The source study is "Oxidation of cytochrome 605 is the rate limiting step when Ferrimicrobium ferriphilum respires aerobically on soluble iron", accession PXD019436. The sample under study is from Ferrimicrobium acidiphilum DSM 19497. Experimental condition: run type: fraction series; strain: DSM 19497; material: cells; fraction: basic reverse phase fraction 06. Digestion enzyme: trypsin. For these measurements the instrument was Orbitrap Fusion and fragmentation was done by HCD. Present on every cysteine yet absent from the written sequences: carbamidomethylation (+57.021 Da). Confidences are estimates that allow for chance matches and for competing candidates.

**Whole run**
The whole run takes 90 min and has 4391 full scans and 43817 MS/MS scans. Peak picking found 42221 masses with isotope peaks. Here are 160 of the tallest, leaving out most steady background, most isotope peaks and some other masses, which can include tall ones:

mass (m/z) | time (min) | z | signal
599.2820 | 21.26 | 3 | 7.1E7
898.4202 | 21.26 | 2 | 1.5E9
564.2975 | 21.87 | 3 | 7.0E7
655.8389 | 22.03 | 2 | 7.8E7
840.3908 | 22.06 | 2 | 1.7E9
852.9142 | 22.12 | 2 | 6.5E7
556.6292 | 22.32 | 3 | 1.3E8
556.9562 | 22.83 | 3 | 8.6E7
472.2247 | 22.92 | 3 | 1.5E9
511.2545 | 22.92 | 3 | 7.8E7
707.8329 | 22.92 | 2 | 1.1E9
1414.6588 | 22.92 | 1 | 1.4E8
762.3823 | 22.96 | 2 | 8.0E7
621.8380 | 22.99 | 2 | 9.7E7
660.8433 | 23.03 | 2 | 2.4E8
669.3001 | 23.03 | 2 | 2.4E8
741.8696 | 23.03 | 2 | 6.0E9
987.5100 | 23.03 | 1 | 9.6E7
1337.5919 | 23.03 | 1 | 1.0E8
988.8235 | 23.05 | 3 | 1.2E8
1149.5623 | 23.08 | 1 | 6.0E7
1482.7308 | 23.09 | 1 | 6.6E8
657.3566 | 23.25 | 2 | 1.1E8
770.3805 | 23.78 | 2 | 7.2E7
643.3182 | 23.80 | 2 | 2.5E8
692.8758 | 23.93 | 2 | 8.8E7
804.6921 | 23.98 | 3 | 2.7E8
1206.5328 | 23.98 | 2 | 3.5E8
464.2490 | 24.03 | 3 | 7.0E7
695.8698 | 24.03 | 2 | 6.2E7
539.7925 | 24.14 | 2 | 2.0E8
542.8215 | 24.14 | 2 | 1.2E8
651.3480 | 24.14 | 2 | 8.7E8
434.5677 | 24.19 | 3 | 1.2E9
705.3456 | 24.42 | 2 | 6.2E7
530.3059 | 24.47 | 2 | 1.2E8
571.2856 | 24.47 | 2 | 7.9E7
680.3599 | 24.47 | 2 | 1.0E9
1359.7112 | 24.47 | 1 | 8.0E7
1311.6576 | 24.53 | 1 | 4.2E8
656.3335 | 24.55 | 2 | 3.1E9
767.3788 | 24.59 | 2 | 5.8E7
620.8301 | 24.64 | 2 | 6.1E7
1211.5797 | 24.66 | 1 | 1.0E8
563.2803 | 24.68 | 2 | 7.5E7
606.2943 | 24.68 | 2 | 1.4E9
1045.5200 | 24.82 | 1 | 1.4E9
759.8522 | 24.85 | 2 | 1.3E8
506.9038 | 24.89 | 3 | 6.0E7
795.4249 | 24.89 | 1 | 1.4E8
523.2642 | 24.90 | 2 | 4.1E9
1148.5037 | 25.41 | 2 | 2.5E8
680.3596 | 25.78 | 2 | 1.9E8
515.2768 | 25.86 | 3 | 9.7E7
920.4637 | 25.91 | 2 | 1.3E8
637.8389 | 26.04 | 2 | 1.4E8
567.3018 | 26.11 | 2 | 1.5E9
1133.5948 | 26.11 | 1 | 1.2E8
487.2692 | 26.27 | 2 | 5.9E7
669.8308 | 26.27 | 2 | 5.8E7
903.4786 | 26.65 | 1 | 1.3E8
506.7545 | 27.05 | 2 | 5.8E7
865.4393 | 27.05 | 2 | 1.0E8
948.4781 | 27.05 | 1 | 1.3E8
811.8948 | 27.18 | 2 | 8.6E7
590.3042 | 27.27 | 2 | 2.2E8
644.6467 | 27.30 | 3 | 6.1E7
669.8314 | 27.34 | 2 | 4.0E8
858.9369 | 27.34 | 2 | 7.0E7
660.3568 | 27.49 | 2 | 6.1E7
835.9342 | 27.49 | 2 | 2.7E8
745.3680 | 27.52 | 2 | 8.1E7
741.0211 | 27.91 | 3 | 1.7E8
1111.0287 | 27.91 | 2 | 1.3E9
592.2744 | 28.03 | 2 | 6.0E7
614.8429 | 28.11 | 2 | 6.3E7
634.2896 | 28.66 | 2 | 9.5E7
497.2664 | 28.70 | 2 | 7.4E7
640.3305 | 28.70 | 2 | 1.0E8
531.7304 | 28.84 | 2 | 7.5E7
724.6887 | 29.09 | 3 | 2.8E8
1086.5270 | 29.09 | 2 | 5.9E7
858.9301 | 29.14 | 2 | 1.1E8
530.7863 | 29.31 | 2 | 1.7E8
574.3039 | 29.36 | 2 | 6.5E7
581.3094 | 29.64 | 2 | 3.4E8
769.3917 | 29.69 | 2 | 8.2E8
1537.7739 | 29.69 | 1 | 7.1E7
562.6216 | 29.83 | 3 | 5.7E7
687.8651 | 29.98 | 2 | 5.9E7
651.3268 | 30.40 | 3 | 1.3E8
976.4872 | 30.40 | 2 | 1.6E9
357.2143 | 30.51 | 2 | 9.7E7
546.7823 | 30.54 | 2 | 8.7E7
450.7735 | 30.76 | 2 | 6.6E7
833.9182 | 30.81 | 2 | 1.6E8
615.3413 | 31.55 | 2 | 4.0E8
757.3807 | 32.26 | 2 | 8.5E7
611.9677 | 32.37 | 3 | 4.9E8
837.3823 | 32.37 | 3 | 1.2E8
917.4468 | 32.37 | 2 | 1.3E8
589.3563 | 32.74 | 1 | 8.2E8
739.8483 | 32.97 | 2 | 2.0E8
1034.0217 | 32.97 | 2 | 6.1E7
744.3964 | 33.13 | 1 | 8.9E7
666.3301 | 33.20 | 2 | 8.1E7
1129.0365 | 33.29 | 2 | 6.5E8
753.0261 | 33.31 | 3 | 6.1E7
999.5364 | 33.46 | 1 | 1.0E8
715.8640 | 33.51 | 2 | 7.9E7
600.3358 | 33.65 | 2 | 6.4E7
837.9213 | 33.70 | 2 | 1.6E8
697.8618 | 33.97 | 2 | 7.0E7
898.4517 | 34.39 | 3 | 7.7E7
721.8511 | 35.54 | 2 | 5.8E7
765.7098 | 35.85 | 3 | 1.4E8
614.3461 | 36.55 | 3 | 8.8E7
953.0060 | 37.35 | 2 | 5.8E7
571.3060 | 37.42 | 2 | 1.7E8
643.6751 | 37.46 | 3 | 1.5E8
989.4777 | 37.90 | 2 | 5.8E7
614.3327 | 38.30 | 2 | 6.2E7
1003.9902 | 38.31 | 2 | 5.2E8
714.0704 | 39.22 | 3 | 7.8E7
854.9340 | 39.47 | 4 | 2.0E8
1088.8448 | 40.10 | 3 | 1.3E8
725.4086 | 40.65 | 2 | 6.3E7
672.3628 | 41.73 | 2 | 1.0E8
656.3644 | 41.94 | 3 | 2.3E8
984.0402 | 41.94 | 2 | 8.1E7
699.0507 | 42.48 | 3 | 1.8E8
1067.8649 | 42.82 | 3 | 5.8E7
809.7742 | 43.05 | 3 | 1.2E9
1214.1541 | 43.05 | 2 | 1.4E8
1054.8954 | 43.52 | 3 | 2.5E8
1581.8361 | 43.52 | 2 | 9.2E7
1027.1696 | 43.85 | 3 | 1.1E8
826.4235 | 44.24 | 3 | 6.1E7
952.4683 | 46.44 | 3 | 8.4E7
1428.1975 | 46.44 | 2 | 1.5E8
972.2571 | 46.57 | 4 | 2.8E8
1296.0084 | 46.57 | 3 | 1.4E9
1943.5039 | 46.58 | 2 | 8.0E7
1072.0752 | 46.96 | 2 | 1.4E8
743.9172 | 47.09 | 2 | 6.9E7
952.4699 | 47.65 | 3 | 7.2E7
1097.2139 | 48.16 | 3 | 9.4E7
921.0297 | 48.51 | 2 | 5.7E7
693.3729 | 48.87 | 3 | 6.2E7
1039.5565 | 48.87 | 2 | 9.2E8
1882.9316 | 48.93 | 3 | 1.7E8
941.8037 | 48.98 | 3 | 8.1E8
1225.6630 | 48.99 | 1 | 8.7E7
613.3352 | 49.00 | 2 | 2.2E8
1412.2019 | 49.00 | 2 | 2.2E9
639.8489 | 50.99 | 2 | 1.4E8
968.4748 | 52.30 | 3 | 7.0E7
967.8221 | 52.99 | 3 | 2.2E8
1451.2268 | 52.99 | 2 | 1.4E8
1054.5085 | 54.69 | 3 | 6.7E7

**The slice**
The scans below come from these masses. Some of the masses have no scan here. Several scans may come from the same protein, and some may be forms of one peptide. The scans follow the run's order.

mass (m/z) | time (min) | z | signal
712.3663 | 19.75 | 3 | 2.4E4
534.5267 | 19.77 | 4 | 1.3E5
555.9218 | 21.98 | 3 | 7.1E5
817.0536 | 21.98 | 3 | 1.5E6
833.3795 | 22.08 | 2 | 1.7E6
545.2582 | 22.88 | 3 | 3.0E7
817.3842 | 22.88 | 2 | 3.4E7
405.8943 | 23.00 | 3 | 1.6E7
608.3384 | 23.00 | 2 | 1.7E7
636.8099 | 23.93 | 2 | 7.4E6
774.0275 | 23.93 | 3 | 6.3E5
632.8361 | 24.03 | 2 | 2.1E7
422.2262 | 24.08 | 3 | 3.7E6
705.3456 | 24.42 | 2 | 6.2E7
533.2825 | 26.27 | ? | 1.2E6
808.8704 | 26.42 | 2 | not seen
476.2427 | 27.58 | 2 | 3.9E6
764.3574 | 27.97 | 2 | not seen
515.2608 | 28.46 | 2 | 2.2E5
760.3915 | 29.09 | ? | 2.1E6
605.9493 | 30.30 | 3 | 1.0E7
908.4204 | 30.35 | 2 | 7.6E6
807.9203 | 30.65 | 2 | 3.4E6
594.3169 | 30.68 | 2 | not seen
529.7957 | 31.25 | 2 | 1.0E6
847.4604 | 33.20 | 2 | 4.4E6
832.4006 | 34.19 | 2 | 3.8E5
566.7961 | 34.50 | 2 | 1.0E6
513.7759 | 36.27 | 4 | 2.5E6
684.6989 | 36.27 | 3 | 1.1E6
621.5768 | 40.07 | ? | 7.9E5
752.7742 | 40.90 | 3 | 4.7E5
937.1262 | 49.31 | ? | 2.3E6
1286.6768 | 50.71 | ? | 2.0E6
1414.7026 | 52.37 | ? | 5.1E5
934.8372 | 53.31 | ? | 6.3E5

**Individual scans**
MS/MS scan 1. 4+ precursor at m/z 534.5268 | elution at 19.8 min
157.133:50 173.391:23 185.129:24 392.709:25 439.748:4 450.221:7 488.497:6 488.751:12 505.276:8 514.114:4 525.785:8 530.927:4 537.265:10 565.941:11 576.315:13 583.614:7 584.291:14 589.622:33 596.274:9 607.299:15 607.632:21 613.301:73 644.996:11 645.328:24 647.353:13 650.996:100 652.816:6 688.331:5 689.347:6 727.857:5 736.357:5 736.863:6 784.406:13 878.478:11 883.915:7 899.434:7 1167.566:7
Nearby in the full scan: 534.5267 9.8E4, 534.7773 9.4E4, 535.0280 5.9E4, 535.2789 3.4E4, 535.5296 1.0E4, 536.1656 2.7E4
Peaks accounted for: 157.133 a2, 185.129 b2, 392.709 y8++, 450.221 y9++, 488.497 y19++++, 488.751 y19++++ isotope, 505.276 y5, 565.941 y16+++, 576.315 y6, 589.622 y17+++, 613.301 y18+++, 647.353 y7, 650.996 y19+++, 727.857 y14-NH3++, 736.357 y14++, 736.863 y14++ isotope, 784.406 y8, 883.915 y17++, 899.434 y9
Interpretation: AIIAASHDTDKIN[Deamidated]HAASTAAR
Chance of being right: 98%
From: Benzoate--CoA ligase (bclA, A0A0D8FXU4)

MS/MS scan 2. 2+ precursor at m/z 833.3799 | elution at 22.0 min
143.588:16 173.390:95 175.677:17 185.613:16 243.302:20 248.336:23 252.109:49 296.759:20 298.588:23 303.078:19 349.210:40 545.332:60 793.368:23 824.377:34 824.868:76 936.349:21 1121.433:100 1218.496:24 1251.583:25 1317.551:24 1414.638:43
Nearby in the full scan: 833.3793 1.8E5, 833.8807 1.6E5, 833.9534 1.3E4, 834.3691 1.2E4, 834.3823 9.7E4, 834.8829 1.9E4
Peaks accounted for: 252.109 b2, 349.210 y3, 545.332 y5, 824.377 prec-H2O++, 824.868 prec-NH3++, 936.349 b7, 1121.433 b9, 1218.496 b10, 1251.583 y11, 1317.551 b11, 1414.638 y12
Interpretation: HNYTW[Dioxidation]SDGQPVTTK
Chance of being right: 35%
From: Bacterial extracellular solute-binding protein (FEAC_15970, A0A0D8FTR0), if the peptide is right

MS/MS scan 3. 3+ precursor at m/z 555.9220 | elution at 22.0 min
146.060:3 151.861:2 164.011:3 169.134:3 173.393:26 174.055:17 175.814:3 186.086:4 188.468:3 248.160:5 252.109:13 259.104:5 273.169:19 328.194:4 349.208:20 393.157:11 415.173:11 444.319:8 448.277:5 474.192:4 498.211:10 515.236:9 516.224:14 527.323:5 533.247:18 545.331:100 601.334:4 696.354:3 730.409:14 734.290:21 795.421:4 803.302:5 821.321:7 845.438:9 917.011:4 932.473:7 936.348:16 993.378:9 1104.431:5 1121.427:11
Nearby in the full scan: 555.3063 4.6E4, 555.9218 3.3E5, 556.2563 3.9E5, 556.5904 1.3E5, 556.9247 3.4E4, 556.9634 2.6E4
Peaks accounted for: 186.086 internal GQ, 248.160 y2, 252.109 b2, 273.169 y5++, 328.194 y6-H2O++, 349.208 y3, 415.173 b3, 448.277 y4, 498.211 b4-H2O, 516.224 b4, 527.323 y5-H2O, 545.331 y5, 730.409 y7, 734.290 b5, 821.321 b6, 845.438 y8, 932.473 y9, 936.348 b7, 993.378 b8, 1121.427 b9
Interpretation: HNYTW[Dioxidation]SDGQPVTTK
Chance of being right: 90%
From: Bacterial extracellular solute-binding protein (FEAC_15970, A0A0D8FTR0)

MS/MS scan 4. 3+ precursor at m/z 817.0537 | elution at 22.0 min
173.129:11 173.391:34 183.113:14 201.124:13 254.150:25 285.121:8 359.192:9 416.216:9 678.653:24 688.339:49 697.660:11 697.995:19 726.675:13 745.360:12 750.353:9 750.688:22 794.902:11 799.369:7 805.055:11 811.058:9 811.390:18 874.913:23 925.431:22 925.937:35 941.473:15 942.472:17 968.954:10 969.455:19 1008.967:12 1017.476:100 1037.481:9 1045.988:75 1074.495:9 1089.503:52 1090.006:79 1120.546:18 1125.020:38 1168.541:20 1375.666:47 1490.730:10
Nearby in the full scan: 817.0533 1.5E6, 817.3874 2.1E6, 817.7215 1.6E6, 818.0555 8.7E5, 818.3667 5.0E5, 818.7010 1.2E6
Peaks accounted for: 173.129 a2, 183.113 b2-H2O, 201.124 b2, 254.150 b3-H2O, 359.192 b4, 416.216 b5, 688.339 y14++, 726.675 y22+++, 745.360 y15++, 750.353 y23+++, 750.688 y23+++ isotope, 794.902 y16++, 811.058 prec-H2O+++, 811.390 prec-NH3+++, 874.913 y17++, 925.431 y18++, 925.937 y18++ isotope, 968.954 y19++, 969.455 y19++ isotope, 1008.967 y20-NH3++, 1017.476 y20++, 1037.481 y21-NH3++, 1045.988 y21++, 1074.495 b11, 1089.503 y22++, 1090.006 y22++ isotope, 1120.546 y11, 1125.020 y23++, 1168.541 y24++, 1375.666 y14
Interpretation: LSASGPSTCVNPGTGSNQ[Deamidated]CGAGIKK
Chance of being right: 45%
Could also be: LSASGPSTCVNPGTGSN[Deamidated]QCGAGIKK (45%)
The peaks do not settle the modification site.
From: Bacterial extracellular solute-binding protein (FEAC_15970, A0A0D8FTR0)

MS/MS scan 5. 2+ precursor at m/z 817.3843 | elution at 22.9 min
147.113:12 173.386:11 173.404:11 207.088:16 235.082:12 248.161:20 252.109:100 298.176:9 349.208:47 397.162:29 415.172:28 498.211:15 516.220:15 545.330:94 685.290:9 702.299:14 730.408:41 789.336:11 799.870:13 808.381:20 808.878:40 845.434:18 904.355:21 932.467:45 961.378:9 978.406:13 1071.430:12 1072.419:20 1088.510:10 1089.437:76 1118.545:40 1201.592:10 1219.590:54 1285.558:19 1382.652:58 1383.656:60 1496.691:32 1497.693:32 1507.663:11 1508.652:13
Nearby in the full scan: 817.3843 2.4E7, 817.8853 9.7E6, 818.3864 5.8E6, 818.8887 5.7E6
Against scan 3, the neutral mass is about 31.99 Da lighter. Recurring here: scan 3's b3, b4, y2, y3, y5, y7, y8 and y9. Shifted by that mass: scan 3's b5 to 702.299, b6 to 789.336, b7 to 904.355, b8 to 961.378, b9 to 1089.437.
Peaks accounted for: 147.113 y1, 235.082 b2-NH3, 248.161 y2, 252.109 b2, 298.176 internal PVT, 349.208 y3, 397.162 b3-H2O, 415.172 b3, 498.211 b4-H2O, 516.220 b4, 545.330 y5, 685.290 b12-NH3++, 702.299 b5, 730.408 y7, 789.336 b6, 808.381 prec-H2O++, 845.434 y8, 904.355 b7, 932.467 y9, 961.378 b8, 1071.430 b9-H2O, 1072.419 b9-NH3, 1089.437 b9, 1118.545 y10, 1201.592 y11-H2O, 1219.590 y11, 1285.558 b11, 1382.652 y12, 1383.656 y12 isotope, 1496.691 y13, 1497.693 y13 isotope
Interpretation: HNYTWSDGQPVTTK
Chance of being right: 99%
From: Bacterial extracellular solute-binding protein (FEAC_15970, A0A0D8FTR0)

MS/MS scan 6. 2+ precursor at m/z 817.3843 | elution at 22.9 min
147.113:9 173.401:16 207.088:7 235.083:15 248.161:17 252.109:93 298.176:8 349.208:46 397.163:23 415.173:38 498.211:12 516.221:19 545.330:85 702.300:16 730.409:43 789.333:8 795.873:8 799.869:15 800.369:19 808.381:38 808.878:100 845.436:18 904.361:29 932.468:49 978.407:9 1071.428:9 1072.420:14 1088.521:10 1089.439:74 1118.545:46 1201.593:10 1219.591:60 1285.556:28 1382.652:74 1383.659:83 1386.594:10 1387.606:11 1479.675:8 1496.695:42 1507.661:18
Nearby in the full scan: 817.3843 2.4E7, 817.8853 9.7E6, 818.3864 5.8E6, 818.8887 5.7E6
Same precursor as scan 5 and at about the same time. Shared peaks include that scan's y5, y7, y8, y9, y10, y11, y12 and y13.
Peaks accounted for: 147.113 y1, 235.083 b2-NH3, 248.161 y2, 252.109 b2, 298.176 internal PVT, 349.208 y3, 397.163 b3-H2O, 415.173 b3, 498.211 b4-H2O, 516.221 b4, 545.330 y5, 702.300 b5, 730.409 y7, 789.333 b6, 808.381 prec-H2O++, 808.878 prec-NH3++, 845.436 y8, 904.361 b7, 932.468 y9, 1071.428 b9-H2O, 1072.420 b9-NH3, 1089.439 b9, 1118.545 y10, 1201.593 y11-H2O, 1219.591 y11, 1285.556 b11, 1382.652 y12, 1383.659 y12 isotope, 1479.675 y13-NH3, 1496.695 y13
Interpretation: HNYTWSDGQPVTTK
Chance of being right: 99%
From: Bacterial extracellular solute-binding protein (FEAC_15970, A0A0D8FTR0)

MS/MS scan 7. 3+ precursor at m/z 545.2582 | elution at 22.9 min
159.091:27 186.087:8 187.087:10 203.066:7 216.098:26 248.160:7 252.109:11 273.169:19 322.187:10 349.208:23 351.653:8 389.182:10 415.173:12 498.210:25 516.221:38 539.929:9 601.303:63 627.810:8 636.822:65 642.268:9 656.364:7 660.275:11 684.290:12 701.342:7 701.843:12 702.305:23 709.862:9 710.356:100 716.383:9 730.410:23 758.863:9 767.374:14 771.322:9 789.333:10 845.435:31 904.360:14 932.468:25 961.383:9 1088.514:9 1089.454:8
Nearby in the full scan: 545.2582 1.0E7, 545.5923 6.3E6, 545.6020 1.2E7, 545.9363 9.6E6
The same neutral mass as scan 5, at another charge and at about the same time. Recurring here: that scan's b6, b7, b8, y2, y3, y7, y8 and y9.
Peaks accounted for: 159.091 Imm-W, 186.087 internal GQ, 203.066 internal SD, 248.160 y2, 252.109 b2, 273.169 y5++, 349.208 y3, 351.653 b5++, 415.173 b3, 498.210 b4-H2O, 516.221 b4, 656.364 y6-NH3, 684.290 b5-H2O, 702.305 b5, 730.410 y7, 771.322 b6-H2O, 789.333 b6, 845.435 y8, 904.360 b7, 932.468 y9, 961.383 b8
Interpretation: HNYTWSDGQPVTTK
Chance of being right: 99%
From: Bacterial extracellular solute-binding protein (FEAC_15970, A0A0D8FTR0)

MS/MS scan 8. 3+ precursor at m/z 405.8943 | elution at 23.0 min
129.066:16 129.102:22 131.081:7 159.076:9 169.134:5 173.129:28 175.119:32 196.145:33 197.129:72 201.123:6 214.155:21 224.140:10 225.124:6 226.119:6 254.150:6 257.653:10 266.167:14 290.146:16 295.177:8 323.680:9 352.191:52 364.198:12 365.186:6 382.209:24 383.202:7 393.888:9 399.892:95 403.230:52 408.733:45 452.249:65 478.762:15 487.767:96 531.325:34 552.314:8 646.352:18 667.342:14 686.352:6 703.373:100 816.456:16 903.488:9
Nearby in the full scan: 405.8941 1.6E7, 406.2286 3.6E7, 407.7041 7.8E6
Peaks accounted for: 131.081 internal AS-CO, 159.076 internal AS, 173.129 internal SI-CO, 175.119 y1, 201.123 internal SI, 214.155 a2, 224.140 b2-H2O, 225.124 b2-NH3, 257.653 y4-NH3++, 266.167 y4++, 290.146 y2, 295.177 b3-H2O, 323.680 y5++, 352.191 y6++, 382.209 b4-H2O, 399.892 prec-H2O+++, 403.230 y3, 408.733 y7++, 452.249 y8++, 478.762 y9-H2O++, 487.767 y9++, 531.325 y4, 552.314 b6-H2O, 646.352 y5, 667.342 b7-H2O, 686.352 y6-NH3, 703.373 y6, 816.456 y7, 903.488 y8
Interpretation: QIASIGDKLDR
Chance of being right: 99%
From: Chromosome partition protein Smc (smc2, A0A0D8FWG2)

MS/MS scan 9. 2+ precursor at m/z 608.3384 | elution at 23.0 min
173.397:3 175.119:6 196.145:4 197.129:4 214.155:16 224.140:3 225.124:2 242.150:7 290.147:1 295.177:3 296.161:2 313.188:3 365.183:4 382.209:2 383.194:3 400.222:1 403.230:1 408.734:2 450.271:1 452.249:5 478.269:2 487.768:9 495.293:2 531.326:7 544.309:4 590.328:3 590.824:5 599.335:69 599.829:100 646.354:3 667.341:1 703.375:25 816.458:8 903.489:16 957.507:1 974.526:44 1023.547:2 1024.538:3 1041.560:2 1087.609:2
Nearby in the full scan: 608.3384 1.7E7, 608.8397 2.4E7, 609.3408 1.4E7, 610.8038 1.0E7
The same neutral mass as scan 8, in a different charge state and at about the same time. Recurring here: scan 8's y4, y5, y6, y7, y7++, y8, y8++ and y9++.
Peaks accounted for: 175.119 y1, 214.155 a2, 224.140 b2-H2O, 225.124 b2-NH3, 242.150 b2, 290.147 y2, 295.177 b3-H2O, 296.161 b3-NH3, 313.188 b3, 382.209 b4-H2O, 383.194 b4-NH3, 400.222 b4, 403.230 y3, 408.734 y7++, 452.249 y8++, 487.768 y9++, 495.293 b5-H2O, 531.326 y4, 544.309 y10++, 599.335 prec-H2O++, 599.829 prec-NH3++, 646.354 y5, 667.341 b7-H2O, 703.375 y6, 816.458 y7, 903.489 y8, 957.507 y9-NH3, 974.526 y9, 1023.547 b10-H2O, 1024.538 b10-NH3, 1041.560 b10, 1087.609 y10
Interpretation: QIASIGDKLDR
Chance of being right: 99%
From: Chromosome partition protein Smc (smc2, A0A0D8FWG2)

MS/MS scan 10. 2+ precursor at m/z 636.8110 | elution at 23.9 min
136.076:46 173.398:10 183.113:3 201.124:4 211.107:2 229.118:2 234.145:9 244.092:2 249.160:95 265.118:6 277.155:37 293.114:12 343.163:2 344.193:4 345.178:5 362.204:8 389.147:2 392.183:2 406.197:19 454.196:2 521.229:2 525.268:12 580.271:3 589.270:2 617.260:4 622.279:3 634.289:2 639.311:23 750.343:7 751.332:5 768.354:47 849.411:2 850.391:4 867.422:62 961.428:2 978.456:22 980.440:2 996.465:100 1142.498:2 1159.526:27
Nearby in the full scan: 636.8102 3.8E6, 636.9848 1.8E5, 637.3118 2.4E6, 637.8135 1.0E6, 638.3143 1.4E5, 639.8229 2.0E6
Peaks accounted for: 136.076 Imm-Y, 201.124 internal Q[Deamidated]V-CO, 229.118 internal Q[Deamidated]V, 234.145 y2, 244.092 internal EN, 249.160 a2, 265.118 internal YQ[Deamidated]-CO, 277.155 b2, 293.114 internal YQ[Deamidated], 343.163 internal VEN, 344.193 y3-H2O, 345.178 y3-NH3, 362.204 y3, 392.183 internal YQ[Deamidated]V, 406.197 b3, 525.268 y4, 580.271 y9++, 622.279 y5-NH3, 639.311 y5, 750.343 y6-H2O, 751.332 y6-NH3, 768.354 y6, 849.411 y7-H2O, 850.391 y7-NH3, 867.422 y7, 978.456 y8-H2O, 996.465 y8, 1142.498 y9-NH3, 1159.526 y9
Interpretation: LYQ[Deamidated]VENYQSK
Chance of being right: 99%
From: Bacterial extracellular solute-binding protein (FEAC_15970, A0A0D8FTR0)

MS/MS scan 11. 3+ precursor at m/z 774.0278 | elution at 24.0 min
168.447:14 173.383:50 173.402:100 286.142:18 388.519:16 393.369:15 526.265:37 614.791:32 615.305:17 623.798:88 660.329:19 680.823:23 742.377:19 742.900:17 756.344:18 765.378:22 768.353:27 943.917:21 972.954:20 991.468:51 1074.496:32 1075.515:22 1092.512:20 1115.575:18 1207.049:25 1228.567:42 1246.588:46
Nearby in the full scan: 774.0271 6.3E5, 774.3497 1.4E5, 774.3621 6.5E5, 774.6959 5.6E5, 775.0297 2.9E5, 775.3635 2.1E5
Peaks accounted for: 286.142 internal PST, 614.791 y13-H2O++, 623.798 y13++, 680.823 y14++, 768.353 prec-NH3+++, 991.468 y10, 1074.496 b11, 1092.512 y11, 1228.567 b13, 1246.588 y13
Interpretation: LSASGPSTCVNPGTGSNQCGAGIK
Chance of being right: 60%
From: Bacterial extracellular solute-binding protein (FEAC_15970, A0A0D8FTR0), if the peptide is right

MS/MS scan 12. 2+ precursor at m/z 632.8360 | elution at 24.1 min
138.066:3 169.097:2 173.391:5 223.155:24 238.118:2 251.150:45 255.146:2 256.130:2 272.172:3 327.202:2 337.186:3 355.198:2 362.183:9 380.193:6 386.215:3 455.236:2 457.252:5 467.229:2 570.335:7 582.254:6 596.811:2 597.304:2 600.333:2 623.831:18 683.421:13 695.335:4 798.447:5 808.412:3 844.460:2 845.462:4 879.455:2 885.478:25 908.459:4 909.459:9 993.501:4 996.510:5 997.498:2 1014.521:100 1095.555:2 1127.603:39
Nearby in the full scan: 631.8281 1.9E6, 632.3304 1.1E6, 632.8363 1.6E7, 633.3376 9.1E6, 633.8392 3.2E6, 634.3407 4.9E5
Peaks accounted for: 223.155 a2, 251.150 b2, 255.146 y2-NH3, 272.172 y2, 362.183 b3-H2O, 380.193 b3, 386.215 y3, 457.252 y4, 467.229 b4, 570.335 y5, 582.254 b5, 623.831 prec-H2O++, 683.421 y6, 695.335 b6, 798.447 y7, 879.455 b8, 885.478 y8, 993.501 b9, 996.510 y9-H2O, 997.498 y9-NH3, 1014.521 y9, 1127.603 y10
Interpretation: HLESDILANPR
Chance of being right: 99%
From: Chromosome partition protein Smc (smc2, A0A0D8FWG2)

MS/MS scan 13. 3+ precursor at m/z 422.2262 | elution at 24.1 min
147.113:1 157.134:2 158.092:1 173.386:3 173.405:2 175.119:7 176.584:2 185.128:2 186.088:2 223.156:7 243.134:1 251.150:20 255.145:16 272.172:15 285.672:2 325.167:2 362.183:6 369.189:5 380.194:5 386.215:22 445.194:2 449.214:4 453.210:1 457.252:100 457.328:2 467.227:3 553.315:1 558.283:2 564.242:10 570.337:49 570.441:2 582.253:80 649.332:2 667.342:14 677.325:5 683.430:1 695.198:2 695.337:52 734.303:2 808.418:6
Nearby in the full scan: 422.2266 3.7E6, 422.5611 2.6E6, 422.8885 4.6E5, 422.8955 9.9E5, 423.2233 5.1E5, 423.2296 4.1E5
Same neutral mass as scan 12, at another charge and at about the same time. Recurring here: scan 12's b3, b4, b5, b6, y2, y3, y4 and y5.
Peaks accounted for: 157.134 internal LA-CO, 158.092 y1-NH3, 175.119 y1, 185.128 internal LA, 186.088 internal AN, 223.156 a2, 243.134 internal LE, 251.150 b2, 255.145 y2-NH3, 272.172 y2, 285.672 y5++, 362.183 b3-H2O, 369.189 y3-NH3, 380.194 b3, 386.215 y3, 445.194 internal LESD, 449.214 b4-H2O, 457.252 y4, 467.227 b4, 553.315 y5-NH3, 564.242 b5-H2O, 570.337 y5, 582.253 b5, 667.342 a6, 677.325 b6-H2O, 695.337 b6, 808.418 b7
Interpretation: HLESDILANPR
Chance of being right: 99%
From: Chromosome partition protein Smc (smc2, A0A0D8FWG2)

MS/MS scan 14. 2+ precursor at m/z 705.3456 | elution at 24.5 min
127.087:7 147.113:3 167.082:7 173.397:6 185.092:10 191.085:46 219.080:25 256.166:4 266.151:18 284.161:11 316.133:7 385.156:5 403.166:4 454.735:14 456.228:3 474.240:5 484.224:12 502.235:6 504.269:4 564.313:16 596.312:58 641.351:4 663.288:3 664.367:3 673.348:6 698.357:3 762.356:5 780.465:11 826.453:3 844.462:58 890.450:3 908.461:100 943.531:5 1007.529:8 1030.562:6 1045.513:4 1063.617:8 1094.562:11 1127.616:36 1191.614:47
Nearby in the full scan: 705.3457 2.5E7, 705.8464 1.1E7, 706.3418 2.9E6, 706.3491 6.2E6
Peaks accounted for: none
Interpretation: no peptide assigned

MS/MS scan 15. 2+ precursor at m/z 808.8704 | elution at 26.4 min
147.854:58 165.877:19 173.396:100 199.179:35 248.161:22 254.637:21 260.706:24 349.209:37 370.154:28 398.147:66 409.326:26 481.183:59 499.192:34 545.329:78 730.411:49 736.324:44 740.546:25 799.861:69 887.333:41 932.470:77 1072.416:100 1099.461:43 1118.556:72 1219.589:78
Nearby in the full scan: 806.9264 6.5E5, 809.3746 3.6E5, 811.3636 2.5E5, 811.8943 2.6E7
Compared with scan 7, the neutral mass is about 17.03 Da lighter. The peaks in common include that scan's y2, y3, y7 and y9. Shifted by that mass: scan 7's b3 to 398.147, b4 to 499.192, b7 to 887.333.
Peaks accounted for: 248.161 y2, 349.209 y3, 370.154 a3, 398.147 b3, 481.183 b4-H2O, 499.192 b4, 545.329 y5, 730.411 y7, 799.861 prec-H2O++, 887.333 b7, 932.470 y9, 1072.416 b9, 1118.556 y10, 1219.589 y11
Interpretation: HN[Ammonia-loss]YTWSDGQPVTTK
Chance of being right: 70%
From: Bacterial extracellular solute-binding protein (FEAC_15970, A0A0D8FTR0), if the peptide is right

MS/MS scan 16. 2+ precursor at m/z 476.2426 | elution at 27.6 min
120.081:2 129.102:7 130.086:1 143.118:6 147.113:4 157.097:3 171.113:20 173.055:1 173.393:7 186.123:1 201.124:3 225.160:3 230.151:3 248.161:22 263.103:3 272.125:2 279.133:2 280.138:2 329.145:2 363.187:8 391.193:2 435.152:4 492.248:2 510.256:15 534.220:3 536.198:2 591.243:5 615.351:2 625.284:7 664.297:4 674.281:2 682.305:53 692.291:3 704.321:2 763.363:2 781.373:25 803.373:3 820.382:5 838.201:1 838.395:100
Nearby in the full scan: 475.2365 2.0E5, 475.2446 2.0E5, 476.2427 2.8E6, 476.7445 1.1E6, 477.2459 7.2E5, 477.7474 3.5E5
Peaks accounted for: 120.081 Imm-F, 129.102 y1-H2O, 130.086 y1-NH3, 143.118 a2, 147.113 y1, 157.097 internal GV, 171.113 b2, 173.055 internal GD, 230.151 y2-H2O, 248.161 y2, 263.103 internal DF, 272.125 internal VGD, 329.145 internal GVGD, 363.187 y3, 391.193 y7++, 435.152 internal GDFD, 492.248 y4-H2O, 510.256 y4, 625.284 y5, 664.297 y6-H2O, 682.305 y6, 704.321 b7, 763.363 y7-H2O, 781.373 y7, 820.382 y8-H2O, 838.395 y8
Interpretation: IGVGDFDTK
Chance of being right: 99%
From: Translation initiation factor IF-3 (infC, A0A0D8FSS1)

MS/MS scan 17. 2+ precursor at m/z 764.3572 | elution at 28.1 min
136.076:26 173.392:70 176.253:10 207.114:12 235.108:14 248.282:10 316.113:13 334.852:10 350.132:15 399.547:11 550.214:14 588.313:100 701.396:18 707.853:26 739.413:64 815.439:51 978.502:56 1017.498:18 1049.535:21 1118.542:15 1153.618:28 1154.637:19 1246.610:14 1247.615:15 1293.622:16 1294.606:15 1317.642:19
Peaks accounted for: 136.076 Imm-Y, 207.114 a2, 235.108 b2, 316.113 internal ADE, 350.132 b3, 550.214 b5, 588.313 y6, 701.396 y7, 815.439 y8, 978.502 y9, 1049.535 y10, 1293.622 y12
Interpretation: YADEAYNLPGTSAR
Chance of being right: 99%
From: biotin carboxylase (accA1, A0A0D8FYI1)
Likely interfering peptide: LPAGATYDPGIEPAR/2 at m/z 764.39, with 739.413 y7, 1017.498 y9, 1118.542 y10, 1246.610 y12, 1317.642 y13

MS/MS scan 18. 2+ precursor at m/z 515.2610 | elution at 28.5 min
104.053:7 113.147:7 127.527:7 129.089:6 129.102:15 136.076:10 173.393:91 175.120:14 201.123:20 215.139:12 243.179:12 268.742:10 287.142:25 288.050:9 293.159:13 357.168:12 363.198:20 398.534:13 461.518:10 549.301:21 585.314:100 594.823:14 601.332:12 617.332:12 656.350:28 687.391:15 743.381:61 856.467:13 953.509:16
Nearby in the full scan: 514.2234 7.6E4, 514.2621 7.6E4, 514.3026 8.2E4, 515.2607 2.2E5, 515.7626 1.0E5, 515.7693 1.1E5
Peaks accounted for: 104.053 Imm-M, 175.120 y1, 201.123 internal LS, 287.142 b2, 293.159 y5++, 585.314 y5, 656.350 y6, 743.381 y7, 856.467 y8
Interpretation: [Acetyl]-MLSAPQQGR
Chance of being right: 99%
From: DUF2029 domain-containing protein (FEAC_18350, A0A0D8FT68)

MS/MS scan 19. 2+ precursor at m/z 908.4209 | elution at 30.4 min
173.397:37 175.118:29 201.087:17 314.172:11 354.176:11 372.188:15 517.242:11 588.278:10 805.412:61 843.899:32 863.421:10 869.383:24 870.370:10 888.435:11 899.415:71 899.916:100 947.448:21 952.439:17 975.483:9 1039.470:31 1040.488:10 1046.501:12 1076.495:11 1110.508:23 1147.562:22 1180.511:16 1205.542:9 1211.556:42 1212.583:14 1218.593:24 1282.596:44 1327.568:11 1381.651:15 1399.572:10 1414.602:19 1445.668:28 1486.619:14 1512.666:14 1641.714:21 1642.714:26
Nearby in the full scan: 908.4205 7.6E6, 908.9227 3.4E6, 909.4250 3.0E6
Peaks accounted for: 175.118 y1, 201.087 b2, 314.172 b3, 843.899 y14++, 869.383 y6, 899.415 prec-H2O++, 899.916 prec-NH3++, 947.448 b9, 1076.495 b10, 1180.511 y9-NH3, 1327.568 y10-NH3, 1399.572 b12, 1414.602 y11-NH3, 1512.666 b13, 1641.714 b14, 1642.714 b14 isotope
Interpretation: EALASFGRDECYLER
Chance of being right: 99%
From: biotin carboxylase (accA1, A0A0D8FYI1)

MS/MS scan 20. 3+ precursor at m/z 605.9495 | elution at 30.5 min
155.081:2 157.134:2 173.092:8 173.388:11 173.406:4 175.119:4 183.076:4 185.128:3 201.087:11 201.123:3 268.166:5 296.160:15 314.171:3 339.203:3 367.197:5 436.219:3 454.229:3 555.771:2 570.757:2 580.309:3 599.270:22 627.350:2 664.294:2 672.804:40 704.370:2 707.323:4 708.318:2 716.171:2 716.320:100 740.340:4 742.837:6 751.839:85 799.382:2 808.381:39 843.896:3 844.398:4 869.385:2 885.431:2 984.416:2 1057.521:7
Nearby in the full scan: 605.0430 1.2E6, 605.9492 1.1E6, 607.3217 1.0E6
Same neutral mass as scan 19, at another charge and at about the same time. Recurring here: that scan's b2, b3, y1, y6 and y14++.
Peaks accounted for: 157.134 internal AL-CO, 173.092 a2, 175.119 y1, 183.076 b2-H2O, 185.128 internal AL, 201.087 b2, 296.160 b3-H2O, 314.171 b3, 367.197 b4-H2O, 454.229 b5-H2O, 570.757 y8++, 580.309 y4, 599.270 y9++, 664.294 y10-NH3++, 672.804 y10++, 716.320 y11++, 740.340 y5, 742.837 y12-H2O++, 751.839 y12++, 799.382 y13-H2O++, 808.381 y13++, 843.896 y14++, 844.398 y14++ isotope, 869.385 y6, 984.416 y7
Interpretation: EALASFGRDECYLER
Chance of being right: 99%
From: biotin carboxylase (accA1, A0A0D8FYI1)

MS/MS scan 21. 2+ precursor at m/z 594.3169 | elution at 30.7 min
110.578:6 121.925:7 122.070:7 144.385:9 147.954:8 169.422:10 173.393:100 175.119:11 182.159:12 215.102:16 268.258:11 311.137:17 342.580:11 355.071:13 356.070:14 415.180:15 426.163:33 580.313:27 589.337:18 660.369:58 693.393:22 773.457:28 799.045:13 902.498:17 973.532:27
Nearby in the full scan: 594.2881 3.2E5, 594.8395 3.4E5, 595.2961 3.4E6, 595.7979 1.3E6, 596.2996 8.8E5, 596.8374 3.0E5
Peaks accounted for: 175.119 y1, 215.102 b2, 415.180 b4, 589.337 y5, 660.369 y6, 773.457 y7, 902.498 y8, 973.532 y9
Interpretation: VDAQ[Deamidated]IAALTER
Chance of being right: 99%
From: Chromosome partition protein Smc (smc2, A0A0D8FWG2)

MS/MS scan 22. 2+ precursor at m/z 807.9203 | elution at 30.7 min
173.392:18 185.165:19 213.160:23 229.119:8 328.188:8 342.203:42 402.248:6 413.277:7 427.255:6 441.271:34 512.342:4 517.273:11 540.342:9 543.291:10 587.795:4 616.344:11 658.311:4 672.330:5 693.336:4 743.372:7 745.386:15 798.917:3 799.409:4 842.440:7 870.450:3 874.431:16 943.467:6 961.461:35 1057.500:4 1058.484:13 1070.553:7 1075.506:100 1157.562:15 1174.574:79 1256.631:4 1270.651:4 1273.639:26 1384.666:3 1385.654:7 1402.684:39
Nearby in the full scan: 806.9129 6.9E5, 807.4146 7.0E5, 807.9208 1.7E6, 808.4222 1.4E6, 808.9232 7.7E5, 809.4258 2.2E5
Peaks accounted for: 185.165 a2, 213.160 b2, 229.119 internal VE, 328.188 internal VEV, 342.203 b3, 402.248 y3, 413.277 a4, 427.255 internal VEVV, 441.271 b4, 512.342 a5, 517.273 y4, 540.342 b5, 587.795 y10++, 616.344 y5, 693.336 y12-NH3++, 745.386 y6, 798.917 prec-H2O++, 799.409 prec-NH3++, 870.450 b8, 874.431 y7, 961.461 y8, 1057.500 y9-H2O, 1058.484 y9-NH3, 1075.506 y9, 1174.574 y10, 1273.639 y11, 1384.666 y12-H2O, 1385.654 y12-NH3, 1402.684 y12
Interpretation: IVEVVNSEEVDNLR
Chance of being right: 99%
From: Flagellar motor switch protein FliN (fliN, A0A0D8FTX9)

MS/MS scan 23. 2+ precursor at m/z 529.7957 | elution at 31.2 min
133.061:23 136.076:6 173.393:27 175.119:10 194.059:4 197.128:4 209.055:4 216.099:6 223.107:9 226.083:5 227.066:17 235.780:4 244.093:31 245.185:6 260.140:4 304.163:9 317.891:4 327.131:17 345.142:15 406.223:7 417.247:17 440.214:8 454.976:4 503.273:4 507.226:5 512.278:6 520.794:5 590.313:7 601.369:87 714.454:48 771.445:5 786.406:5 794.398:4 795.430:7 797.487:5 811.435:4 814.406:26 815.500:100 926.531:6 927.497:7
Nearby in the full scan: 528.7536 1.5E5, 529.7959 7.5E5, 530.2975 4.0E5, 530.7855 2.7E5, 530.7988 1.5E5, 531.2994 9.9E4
Peaks accounted for: 175.119 y1, 216.099 a2, 226.083 b2-H2O, 227.066 b2-NH3, 244.093 b2, 304.163 y2, 327.131 b3-H2O, 345.142 b3, 417.247 y3, 440.214 b4-H2O, 520.794 prec-H2O++, 601.369 y5, 714.454 y6, 797.487 y7-H2O, 815.500 y7, 926.531 y8-NH3
Interpretation: DQTLALIER
Chance of being right: 99%
From: F0F1 ATP synthase subunit B (FEAC_08010, A0A0D8FYF9)

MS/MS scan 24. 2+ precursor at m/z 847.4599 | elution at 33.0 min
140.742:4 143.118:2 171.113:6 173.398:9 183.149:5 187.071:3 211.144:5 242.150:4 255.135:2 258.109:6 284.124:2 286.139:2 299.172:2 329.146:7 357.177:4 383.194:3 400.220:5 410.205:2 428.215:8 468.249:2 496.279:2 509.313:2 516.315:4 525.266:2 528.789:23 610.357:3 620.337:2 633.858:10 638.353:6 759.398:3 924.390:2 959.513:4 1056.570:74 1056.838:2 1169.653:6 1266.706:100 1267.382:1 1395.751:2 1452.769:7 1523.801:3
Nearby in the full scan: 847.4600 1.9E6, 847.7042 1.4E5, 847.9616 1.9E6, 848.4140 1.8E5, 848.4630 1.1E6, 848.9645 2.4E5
Peaks accounted for: 143.118 a2, 171.113 b2, 183.149 internal PL-CO, 187.071 internal GE, 211.144 internal PL, 242.150 b3, 258.109 internal AGE, 284.124 internal GEP, 299.172 b4, 329.146 internal AAGE, 400.220 a5, 410.205 b5-H2O, 428.215 b5, 516.315 y4, 525.266 b6, 528.789 y9++, 610.357 a7, 620.337 b7-H2O, 633.858 y11++, 638.353 b7, 759.398 y6, 959.513 y8, 1056.570 y9, 1169.653 y10, 1266.706 y11, 1395.751 y12, 1452.769 y13, 1523.801 y14
Interpretation: VAAGEPLPLSQDQ[Deamidated]IVR
Chance of being right: 90%
From: biotin carboxylase (accA1, A0A0D8FYI1)

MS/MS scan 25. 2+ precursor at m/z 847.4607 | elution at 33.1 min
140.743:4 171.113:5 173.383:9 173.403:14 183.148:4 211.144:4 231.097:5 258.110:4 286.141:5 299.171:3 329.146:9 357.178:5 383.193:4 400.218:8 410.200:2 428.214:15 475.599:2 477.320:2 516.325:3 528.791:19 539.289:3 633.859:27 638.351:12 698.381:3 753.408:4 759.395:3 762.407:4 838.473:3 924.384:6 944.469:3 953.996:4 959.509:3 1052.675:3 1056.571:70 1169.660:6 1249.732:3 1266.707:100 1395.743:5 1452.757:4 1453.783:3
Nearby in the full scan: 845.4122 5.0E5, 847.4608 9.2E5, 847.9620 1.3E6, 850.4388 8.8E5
Peaks accounted for: 171.113 b2, 183.148 internal PL-CO, 211.144 internal PL, 258.110 internal AGE, 299.171 b4, 329.146 internal AAGE, 400.218 a5, 410.200 b5-H2O, 428.214 b5, 528.791 y9++, 633.859 y11++, 638.351 b7, 698.381 y12++, 753.408 y14-H2O++, 759.395 y6, 762.407 y14++, 959.509 y8, 1056.571 y9, 1169.660 y10, 1266.707 y11, 1395.743 y12, 1452.757 y13
Interpretation: VAAGEPLPLSQDQ[Deamidated]IVR
Chance of being right: 50%
Could also be: VAAGEPLPLSQ[Deamidated]DQIVR (45%)
The peaks do not settle the modification site.
From: biotin carboxylase (accA1, A0A0D8FYI1)

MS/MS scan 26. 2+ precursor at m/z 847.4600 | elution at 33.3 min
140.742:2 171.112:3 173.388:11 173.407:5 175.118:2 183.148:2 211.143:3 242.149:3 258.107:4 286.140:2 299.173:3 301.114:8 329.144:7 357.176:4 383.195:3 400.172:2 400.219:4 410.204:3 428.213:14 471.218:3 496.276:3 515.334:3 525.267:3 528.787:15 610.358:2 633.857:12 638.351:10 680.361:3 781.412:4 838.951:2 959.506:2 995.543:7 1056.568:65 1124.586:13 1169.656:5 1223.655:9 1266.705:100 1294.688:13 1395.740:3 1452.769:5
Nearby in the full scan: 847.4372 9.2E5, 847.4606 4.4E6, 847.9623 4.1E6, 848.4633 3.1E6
Same precursor as scan 24 and at about the same time. A modification may sit on another residue here, which would move the fragments between the two sites. Shared peaks include that scan's y8, y9, y9++, y10, y11, y11++, y12 and y13.
Peaks accounted for: 171.112 b2, 175.118 y1, 183.148 internal PL-CO, 211.143 internal PL, 242.149 b3, 258.107 internal AGE, 299.173 b4, 329.144 internal AAGE, 357.176 internal DQI, 400.219 a5, 410.204 b5-H2O, 428.213 b5, 515.334 y4, 525.267 b6, 528.787 y9++, 610.358 a7, 633.857 y11++, 638.351 b7, 838.951 prec-NH3++, 959.506 y8, 1056.568 y9, 1169.656 y10, 1266.705 y11, 1395.740 y12, 1452.769 y13
Interpretation: VAAGEPLPLSQ[Deamidated]DQIVR
Chance of being right: 85%
Could also be: VAAGEPLPLSQDQ[Deamidated]IVR (10%)
The peaks do not settle the modification site.
From: biotin carboxylase (accA1, A0A0D8FYI1)

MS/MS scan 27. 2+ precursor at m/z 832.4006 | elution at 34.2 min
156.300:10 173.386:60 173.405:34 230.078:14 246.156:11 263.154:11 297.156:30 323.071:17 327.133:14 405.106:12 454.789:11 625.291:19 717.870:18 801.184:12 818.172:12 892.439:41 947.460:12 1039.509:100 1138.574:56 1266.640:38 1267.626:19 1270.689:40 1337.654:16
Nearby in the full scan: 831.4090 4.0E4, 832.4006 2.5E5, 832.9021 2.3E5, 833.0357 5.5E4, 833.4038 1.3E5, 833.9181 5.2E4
Peaks accounted for: 230.078 b2, 246.156 y2, 297.156 internal PAQ, 327.133 b3, 625.291 b6, 717.870 y13++, 892.439 y8, 1039.509 y9, 1138.574 y10, 1266.640 y11, 1337.654 y12
Interpretation: DNPAQVFSETSLEAR
Chance of being right: 99%
From: Molybdate ABC transporter periplasmic substrate-binding protein (FEAC_29540, A0A0D8FQA8)

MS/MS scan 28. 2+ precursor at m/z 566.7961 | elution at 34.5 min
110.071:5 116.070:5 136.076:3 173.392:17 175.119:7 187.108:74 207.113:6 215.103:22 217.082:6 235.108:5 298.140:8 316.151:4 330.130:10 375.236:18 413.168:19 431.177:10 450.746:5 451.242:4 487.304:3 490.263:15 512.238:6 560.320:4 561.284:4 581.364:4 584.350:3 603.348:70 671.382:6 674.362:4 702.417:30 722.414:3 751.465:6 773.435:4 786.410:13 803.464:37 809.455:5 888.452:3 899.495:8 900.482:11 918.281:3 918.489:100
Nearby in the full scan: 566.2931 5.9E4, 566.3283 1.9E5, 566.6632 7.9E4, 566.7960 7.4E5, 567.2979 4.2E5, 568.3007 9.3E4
Peaks accounted for: none
Interpretation: none found

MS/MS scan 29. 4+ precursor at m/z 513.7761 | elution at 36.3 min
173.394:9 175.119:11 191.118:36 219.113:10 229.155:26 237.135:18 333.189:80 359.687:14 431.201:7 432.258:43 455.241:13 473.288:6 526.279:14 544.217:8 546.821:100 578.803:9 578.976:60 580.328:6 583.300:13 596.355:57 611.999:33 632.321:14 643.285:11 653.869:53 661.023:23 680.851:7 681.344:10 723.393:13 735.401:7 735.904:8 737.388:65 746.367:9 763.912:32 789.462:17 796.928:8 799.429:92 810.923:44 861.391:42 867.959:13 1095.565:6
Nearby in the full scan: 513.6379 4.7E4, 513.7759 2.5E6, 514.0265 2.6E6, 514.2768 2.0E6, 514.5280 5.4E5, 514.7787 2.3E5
Peaks accounted for: 175.119 y1, 191.118 a2, 219.113 b2, 237.135 internal VH, 333.189 y3, 431.201 b8++, 432.258 y4, 455.241 b4, 473.288 y8++, 526.279 b5, 546.821 y9++, 578.976 y15+++, 583.300 b6, 596.355 y10++, 611.999 y16+++, 632.321 b11++, 653.869 y11++, 661.023 y17+++, 680.851 b12++, 735.401 y12++, 735.904 y12++ isotope, 737.388 b13++, 746.367 b7, 763.912 y13++, 789.462 y7, 799.429 y14++, 810.923 b14++, 861.391 b8, 867.959 y15++
Interpretation: AFVHAGYN[Deamidated]VFRPIFVGTR
Chance of being right: 99%
From: Molybdate ABC transporter periplasmic substrate-binding protein (FEAC_29540, A0A0D8FQA8)

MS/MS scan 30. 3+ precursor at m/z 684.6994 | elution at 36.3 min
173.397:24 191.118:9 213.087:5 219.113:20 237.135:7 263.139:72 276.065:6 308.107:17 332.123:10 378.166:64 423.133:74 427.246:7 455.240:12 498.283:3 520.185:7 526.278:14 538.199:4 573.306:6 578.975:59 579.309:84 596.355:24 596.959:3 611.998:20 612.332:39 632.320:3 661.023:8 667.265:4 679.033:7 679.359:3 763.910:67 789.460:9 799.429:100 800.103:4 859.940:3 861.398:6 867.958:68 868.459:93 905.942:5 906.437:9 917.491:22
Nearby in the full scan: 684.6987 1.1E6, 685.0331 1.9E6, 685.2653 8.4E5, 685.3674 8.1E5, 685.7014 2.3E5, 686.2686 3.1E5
Same neutral mass as scan 29, at another charge and at about the same time. Recurring here: that scan's y7, y10++, y13++, y14++, y15++, y15+++, y16+++ and y17+++.
Peaks accounted for: 191.118 a2, 219.113 b2, 378.166 internal YN[Deamidated]V, 427.246 a4, 455.240 b4, 498.283 a5, 526.278 b5, 578.975 y15+++, 579.309 y15+++ isotope, 596.355 y10++, 611.998 y16+++, 612.332 y16+++ isotope, 632.320 b11++, 661.023 y17+++, 763.910 y13++, 789.460 y7, 799.429 y14++, 861.398 b8, 867.958 y15++, 868.459 y15++ isotope, 917.491 y16++
Interpretation: AFVHAGYN[Deamidated]VFRPIFVGTR
Chance of being right: 85%
From: Molybdate ABC transporter periplasmic substrate-binding protein (FEAC_29540, A0A0D8FQA8)

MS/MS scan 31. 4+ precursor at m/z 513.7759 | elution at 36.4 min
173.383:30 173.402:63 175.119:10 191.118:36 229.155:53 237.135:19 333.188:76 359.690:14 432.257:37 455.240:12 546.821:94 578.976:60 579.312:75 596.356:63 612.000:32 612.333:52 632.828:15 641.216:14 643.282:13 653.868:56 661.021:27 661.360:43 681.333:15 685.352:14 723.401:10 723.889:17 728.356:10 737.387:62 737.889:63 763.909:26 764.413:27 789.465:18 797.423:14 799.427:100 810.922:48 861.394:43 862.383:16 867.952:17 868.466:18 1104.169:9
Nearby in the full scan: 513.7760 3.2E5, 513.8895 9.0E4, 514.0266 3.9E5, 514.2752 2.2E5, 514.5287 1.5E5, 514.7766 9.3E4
Same precursor as scan 29 and at about the same time. The peaks in common include that scan's y10++, y11++, y13++, y14++, y15++, y15+++, y16+++ and y17+++.
Peaks accounted for: 175.119 y1, 191.118 a2, 237.135 internal VH, 333.188 y3, 432.257 y4, 455.240 b4, 546.821 y9++, 578.976 y15+++, 579.312 y15+++ isotope, 596.356 y10++, 612.000 y16+++, 612.333 y16+++ isotope, 653.868 y11++, 661.021 y17+++, 661.360 y17+++ isotope, 728.356 b7-H2O, 737.387 b13++, 737.889 b13++ isotope, 763.909 y13++, 764.413 y13++ isotope, 789.465 y7, 799.427 y14++, 810.922 b14++, 861.394 b8, 867.952 y15++
Interpretation: AFVHAGYN[Deamidated]VFRPIFVGTR
Chance of being right: 99%
From: Molybdate ABC transporter periplasmic substrate-binding protein (FEAC_29540, A0A0D8FQA8)

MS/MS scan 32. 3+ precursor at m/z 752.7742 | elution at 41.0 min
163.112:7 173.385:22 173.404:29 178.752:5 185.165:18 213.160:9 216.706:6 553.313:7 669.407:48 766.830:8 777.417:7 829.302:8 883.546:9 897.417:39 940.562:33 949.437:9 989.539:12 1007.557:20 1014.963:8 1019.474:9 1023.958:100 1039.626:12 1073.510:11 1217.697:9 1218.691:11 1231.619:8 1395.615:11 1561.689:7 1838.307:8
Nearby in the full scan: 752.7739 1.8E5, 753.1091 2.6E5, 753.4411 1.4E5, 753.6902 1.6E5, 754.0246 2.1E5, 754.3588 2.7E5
Peaks accounted for: 185.165 a2, 213.160 b2, 669.407 y6, 883.546 y8, 940.562 y9, 989.539 b9-H2O, 1007.557 b9, 1039.626 y10, 1217.697 b11, 1218.691 b11 isotope
Interpretation: IVNEHTVTLPLVGTLPNIVAR
Chance of being right: 90%
From: D-alanyl-D-alanine carboxypeptidase DacA (dacA, A0A0D8FVN9)

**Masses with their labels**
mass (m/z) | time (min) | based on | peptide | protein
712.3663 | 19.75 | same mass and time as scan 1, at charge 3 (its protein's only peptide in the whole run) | AIIAASHDTDKIN[Deamidated]HAASTAAR | bclA (rests on one peptide)
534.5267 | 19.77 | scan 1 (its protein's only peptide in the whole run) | AIIAASHDTDKIN[Deamidated]HAASTAAR | bclA (rests on one peptide)
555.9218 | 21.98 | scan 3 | HNYTW[Dioxidation]SDGQPVTTK | Bacterial extracellular solute-binding protein (A0A0D8FTR0)
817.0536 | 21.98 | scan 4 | LSASGPSTCVNPGTGSNQ[Deamidated]CGAGIKK (site uncertain) | Bacterial extracellular solute-binding protein (A0A0D8FTR0)
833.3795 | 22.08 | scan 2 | HNYTW[Dioxidation]SDGQPVTTK (only a guess) | Bacterial extracellular solute-binding protein (A0A0D8FTR0), if the peptide is right
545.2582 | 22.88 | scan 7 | HNYTWSDGQPVTTK | Bacterial extracellular solute-binding protein (A0A0D8FTR0)
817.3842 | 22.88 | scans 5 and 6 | HNYTWSDGQPVTTK | Bacterial extracellular solute-binding protein (A0A0D8FTR0)
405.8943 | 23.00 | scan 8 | QIASIGDKLDR | smc2
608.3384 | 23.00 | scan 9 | QIASIGDKLDR | smc2
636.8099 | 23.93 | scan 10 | LYQ[Deamidated]VENYQSK | Bacterial extracellular solute-binding protein (A0A0D8FTR0)
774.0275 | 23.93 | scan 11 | LSASGPSTCVNPGTGSNQCGAGIK (uncertain) | Bacterial extracellular solute-binding protein (A0A0D8FTR0), if the peptide is right
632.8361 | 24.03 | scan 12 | HLESDILANPR | smc2
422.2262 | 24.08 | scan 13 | HLESDILANPR | smc2
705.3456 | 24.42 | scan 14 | unassigned | -
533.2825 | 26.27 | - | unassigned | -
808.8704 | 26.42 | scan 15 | HN[Ammonia-loss]YTWSDGQPVTTK (uncertain) | Bacterial extracellular solute-binding protein (A0A0D8FTR0), if the peptide is right
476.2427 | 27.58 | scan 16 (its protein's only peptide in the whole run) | IGVGDFDTK | infC (rests on one peptide)
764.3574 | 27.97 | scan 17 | YADEAYNLPGTSAR | accA1
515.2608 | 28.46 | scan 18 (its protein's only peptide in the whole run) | [Acetyl]-MLSAPQQGR | DUF2029 domain-containing protein (A0A0D8FT68) (rests on one peptide)
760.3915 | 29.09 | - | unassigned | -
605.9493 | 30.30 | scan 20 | EALASFGRDECYLER | accA1
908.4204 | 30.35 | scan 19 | EALASFGRDECYLER | accA1
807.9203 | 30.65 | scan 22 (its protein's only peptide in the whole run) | IVEVVNSEEVDNLR | fliN (rests on one peptide)
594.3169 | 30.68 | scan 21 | VDAQ[Deamidated]IAALTER | smc2
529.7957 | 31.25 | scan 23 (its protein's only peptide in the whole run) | DQTLALIER | F0F1 ATP synthase subunit B (A0A0D8FYF9) (rests on one peptide)
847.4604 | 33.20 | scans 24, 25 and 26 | VAAGEPLPLSQDQ[Deamidated]IVR | accA1
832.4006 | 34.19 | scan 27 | DNPAQVFSETSLEAR | Molybdate ABC transporter periplasmic substrate-binding protein (A0A0D8FQA8)
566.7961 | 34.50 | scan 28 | unassigned | -
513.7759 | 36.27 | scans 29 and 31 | AFVHAGYN[Deamidated]VFRPIFVGTR | Molybdate ABC transporter periplasmic substrate-binding protein (A0A0D8FQA8)
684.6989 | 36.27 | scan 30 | AFVHAGYN[Deamidated]VFRPIFVGTR | Molybdate ABC transporter periplasmic substrate-binding protein (A0A0D8FQA8)
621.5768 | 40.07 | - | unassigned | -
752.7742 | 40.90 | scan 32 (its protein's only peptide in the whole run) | IVNEHTVTLPLVGTLPNIVAR | dacA (rests on one peptide)
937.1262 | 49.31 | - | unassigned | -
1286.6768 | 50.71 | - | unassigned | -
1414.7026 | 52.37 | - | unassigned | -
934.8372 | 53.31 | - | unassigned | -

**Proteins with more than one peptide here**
- Scans 3, 4, 5, 6, 7 and 10: 3 peptides of Bacterial extracellular solute-binding protein (FEAC_15970, A0A0D8FTR0). These scans cover residues 149-162, 448-472 and 586-595 of its 637 residues. Scans 2, 11 and 15 may belong here too.
- Scans 8, 9, 12, 13 and 21: 3 peptides of Chromosome partition protein Smc (smc2, A0A0D8FWG2). These scans cover residues 46-56, 71-81 and 152-162 of its 286 residues.
- Scans 17, 19, 20, 24, 25 and 26: 3 peptides of biotin carboxylase (accA1, A0A0D8FYI1). These scans cover residues 44-57, 187-201 and 314-329 of its 589 residues.
- Scans 27, 29, 30 and 31: 2 peptides of Molybdate ABC transporter periplasmic substrate-binding protein (FEAC_29540, A0A0D8FQA8). These scans cover residues 180-194 and 283-300 of its 309 residues.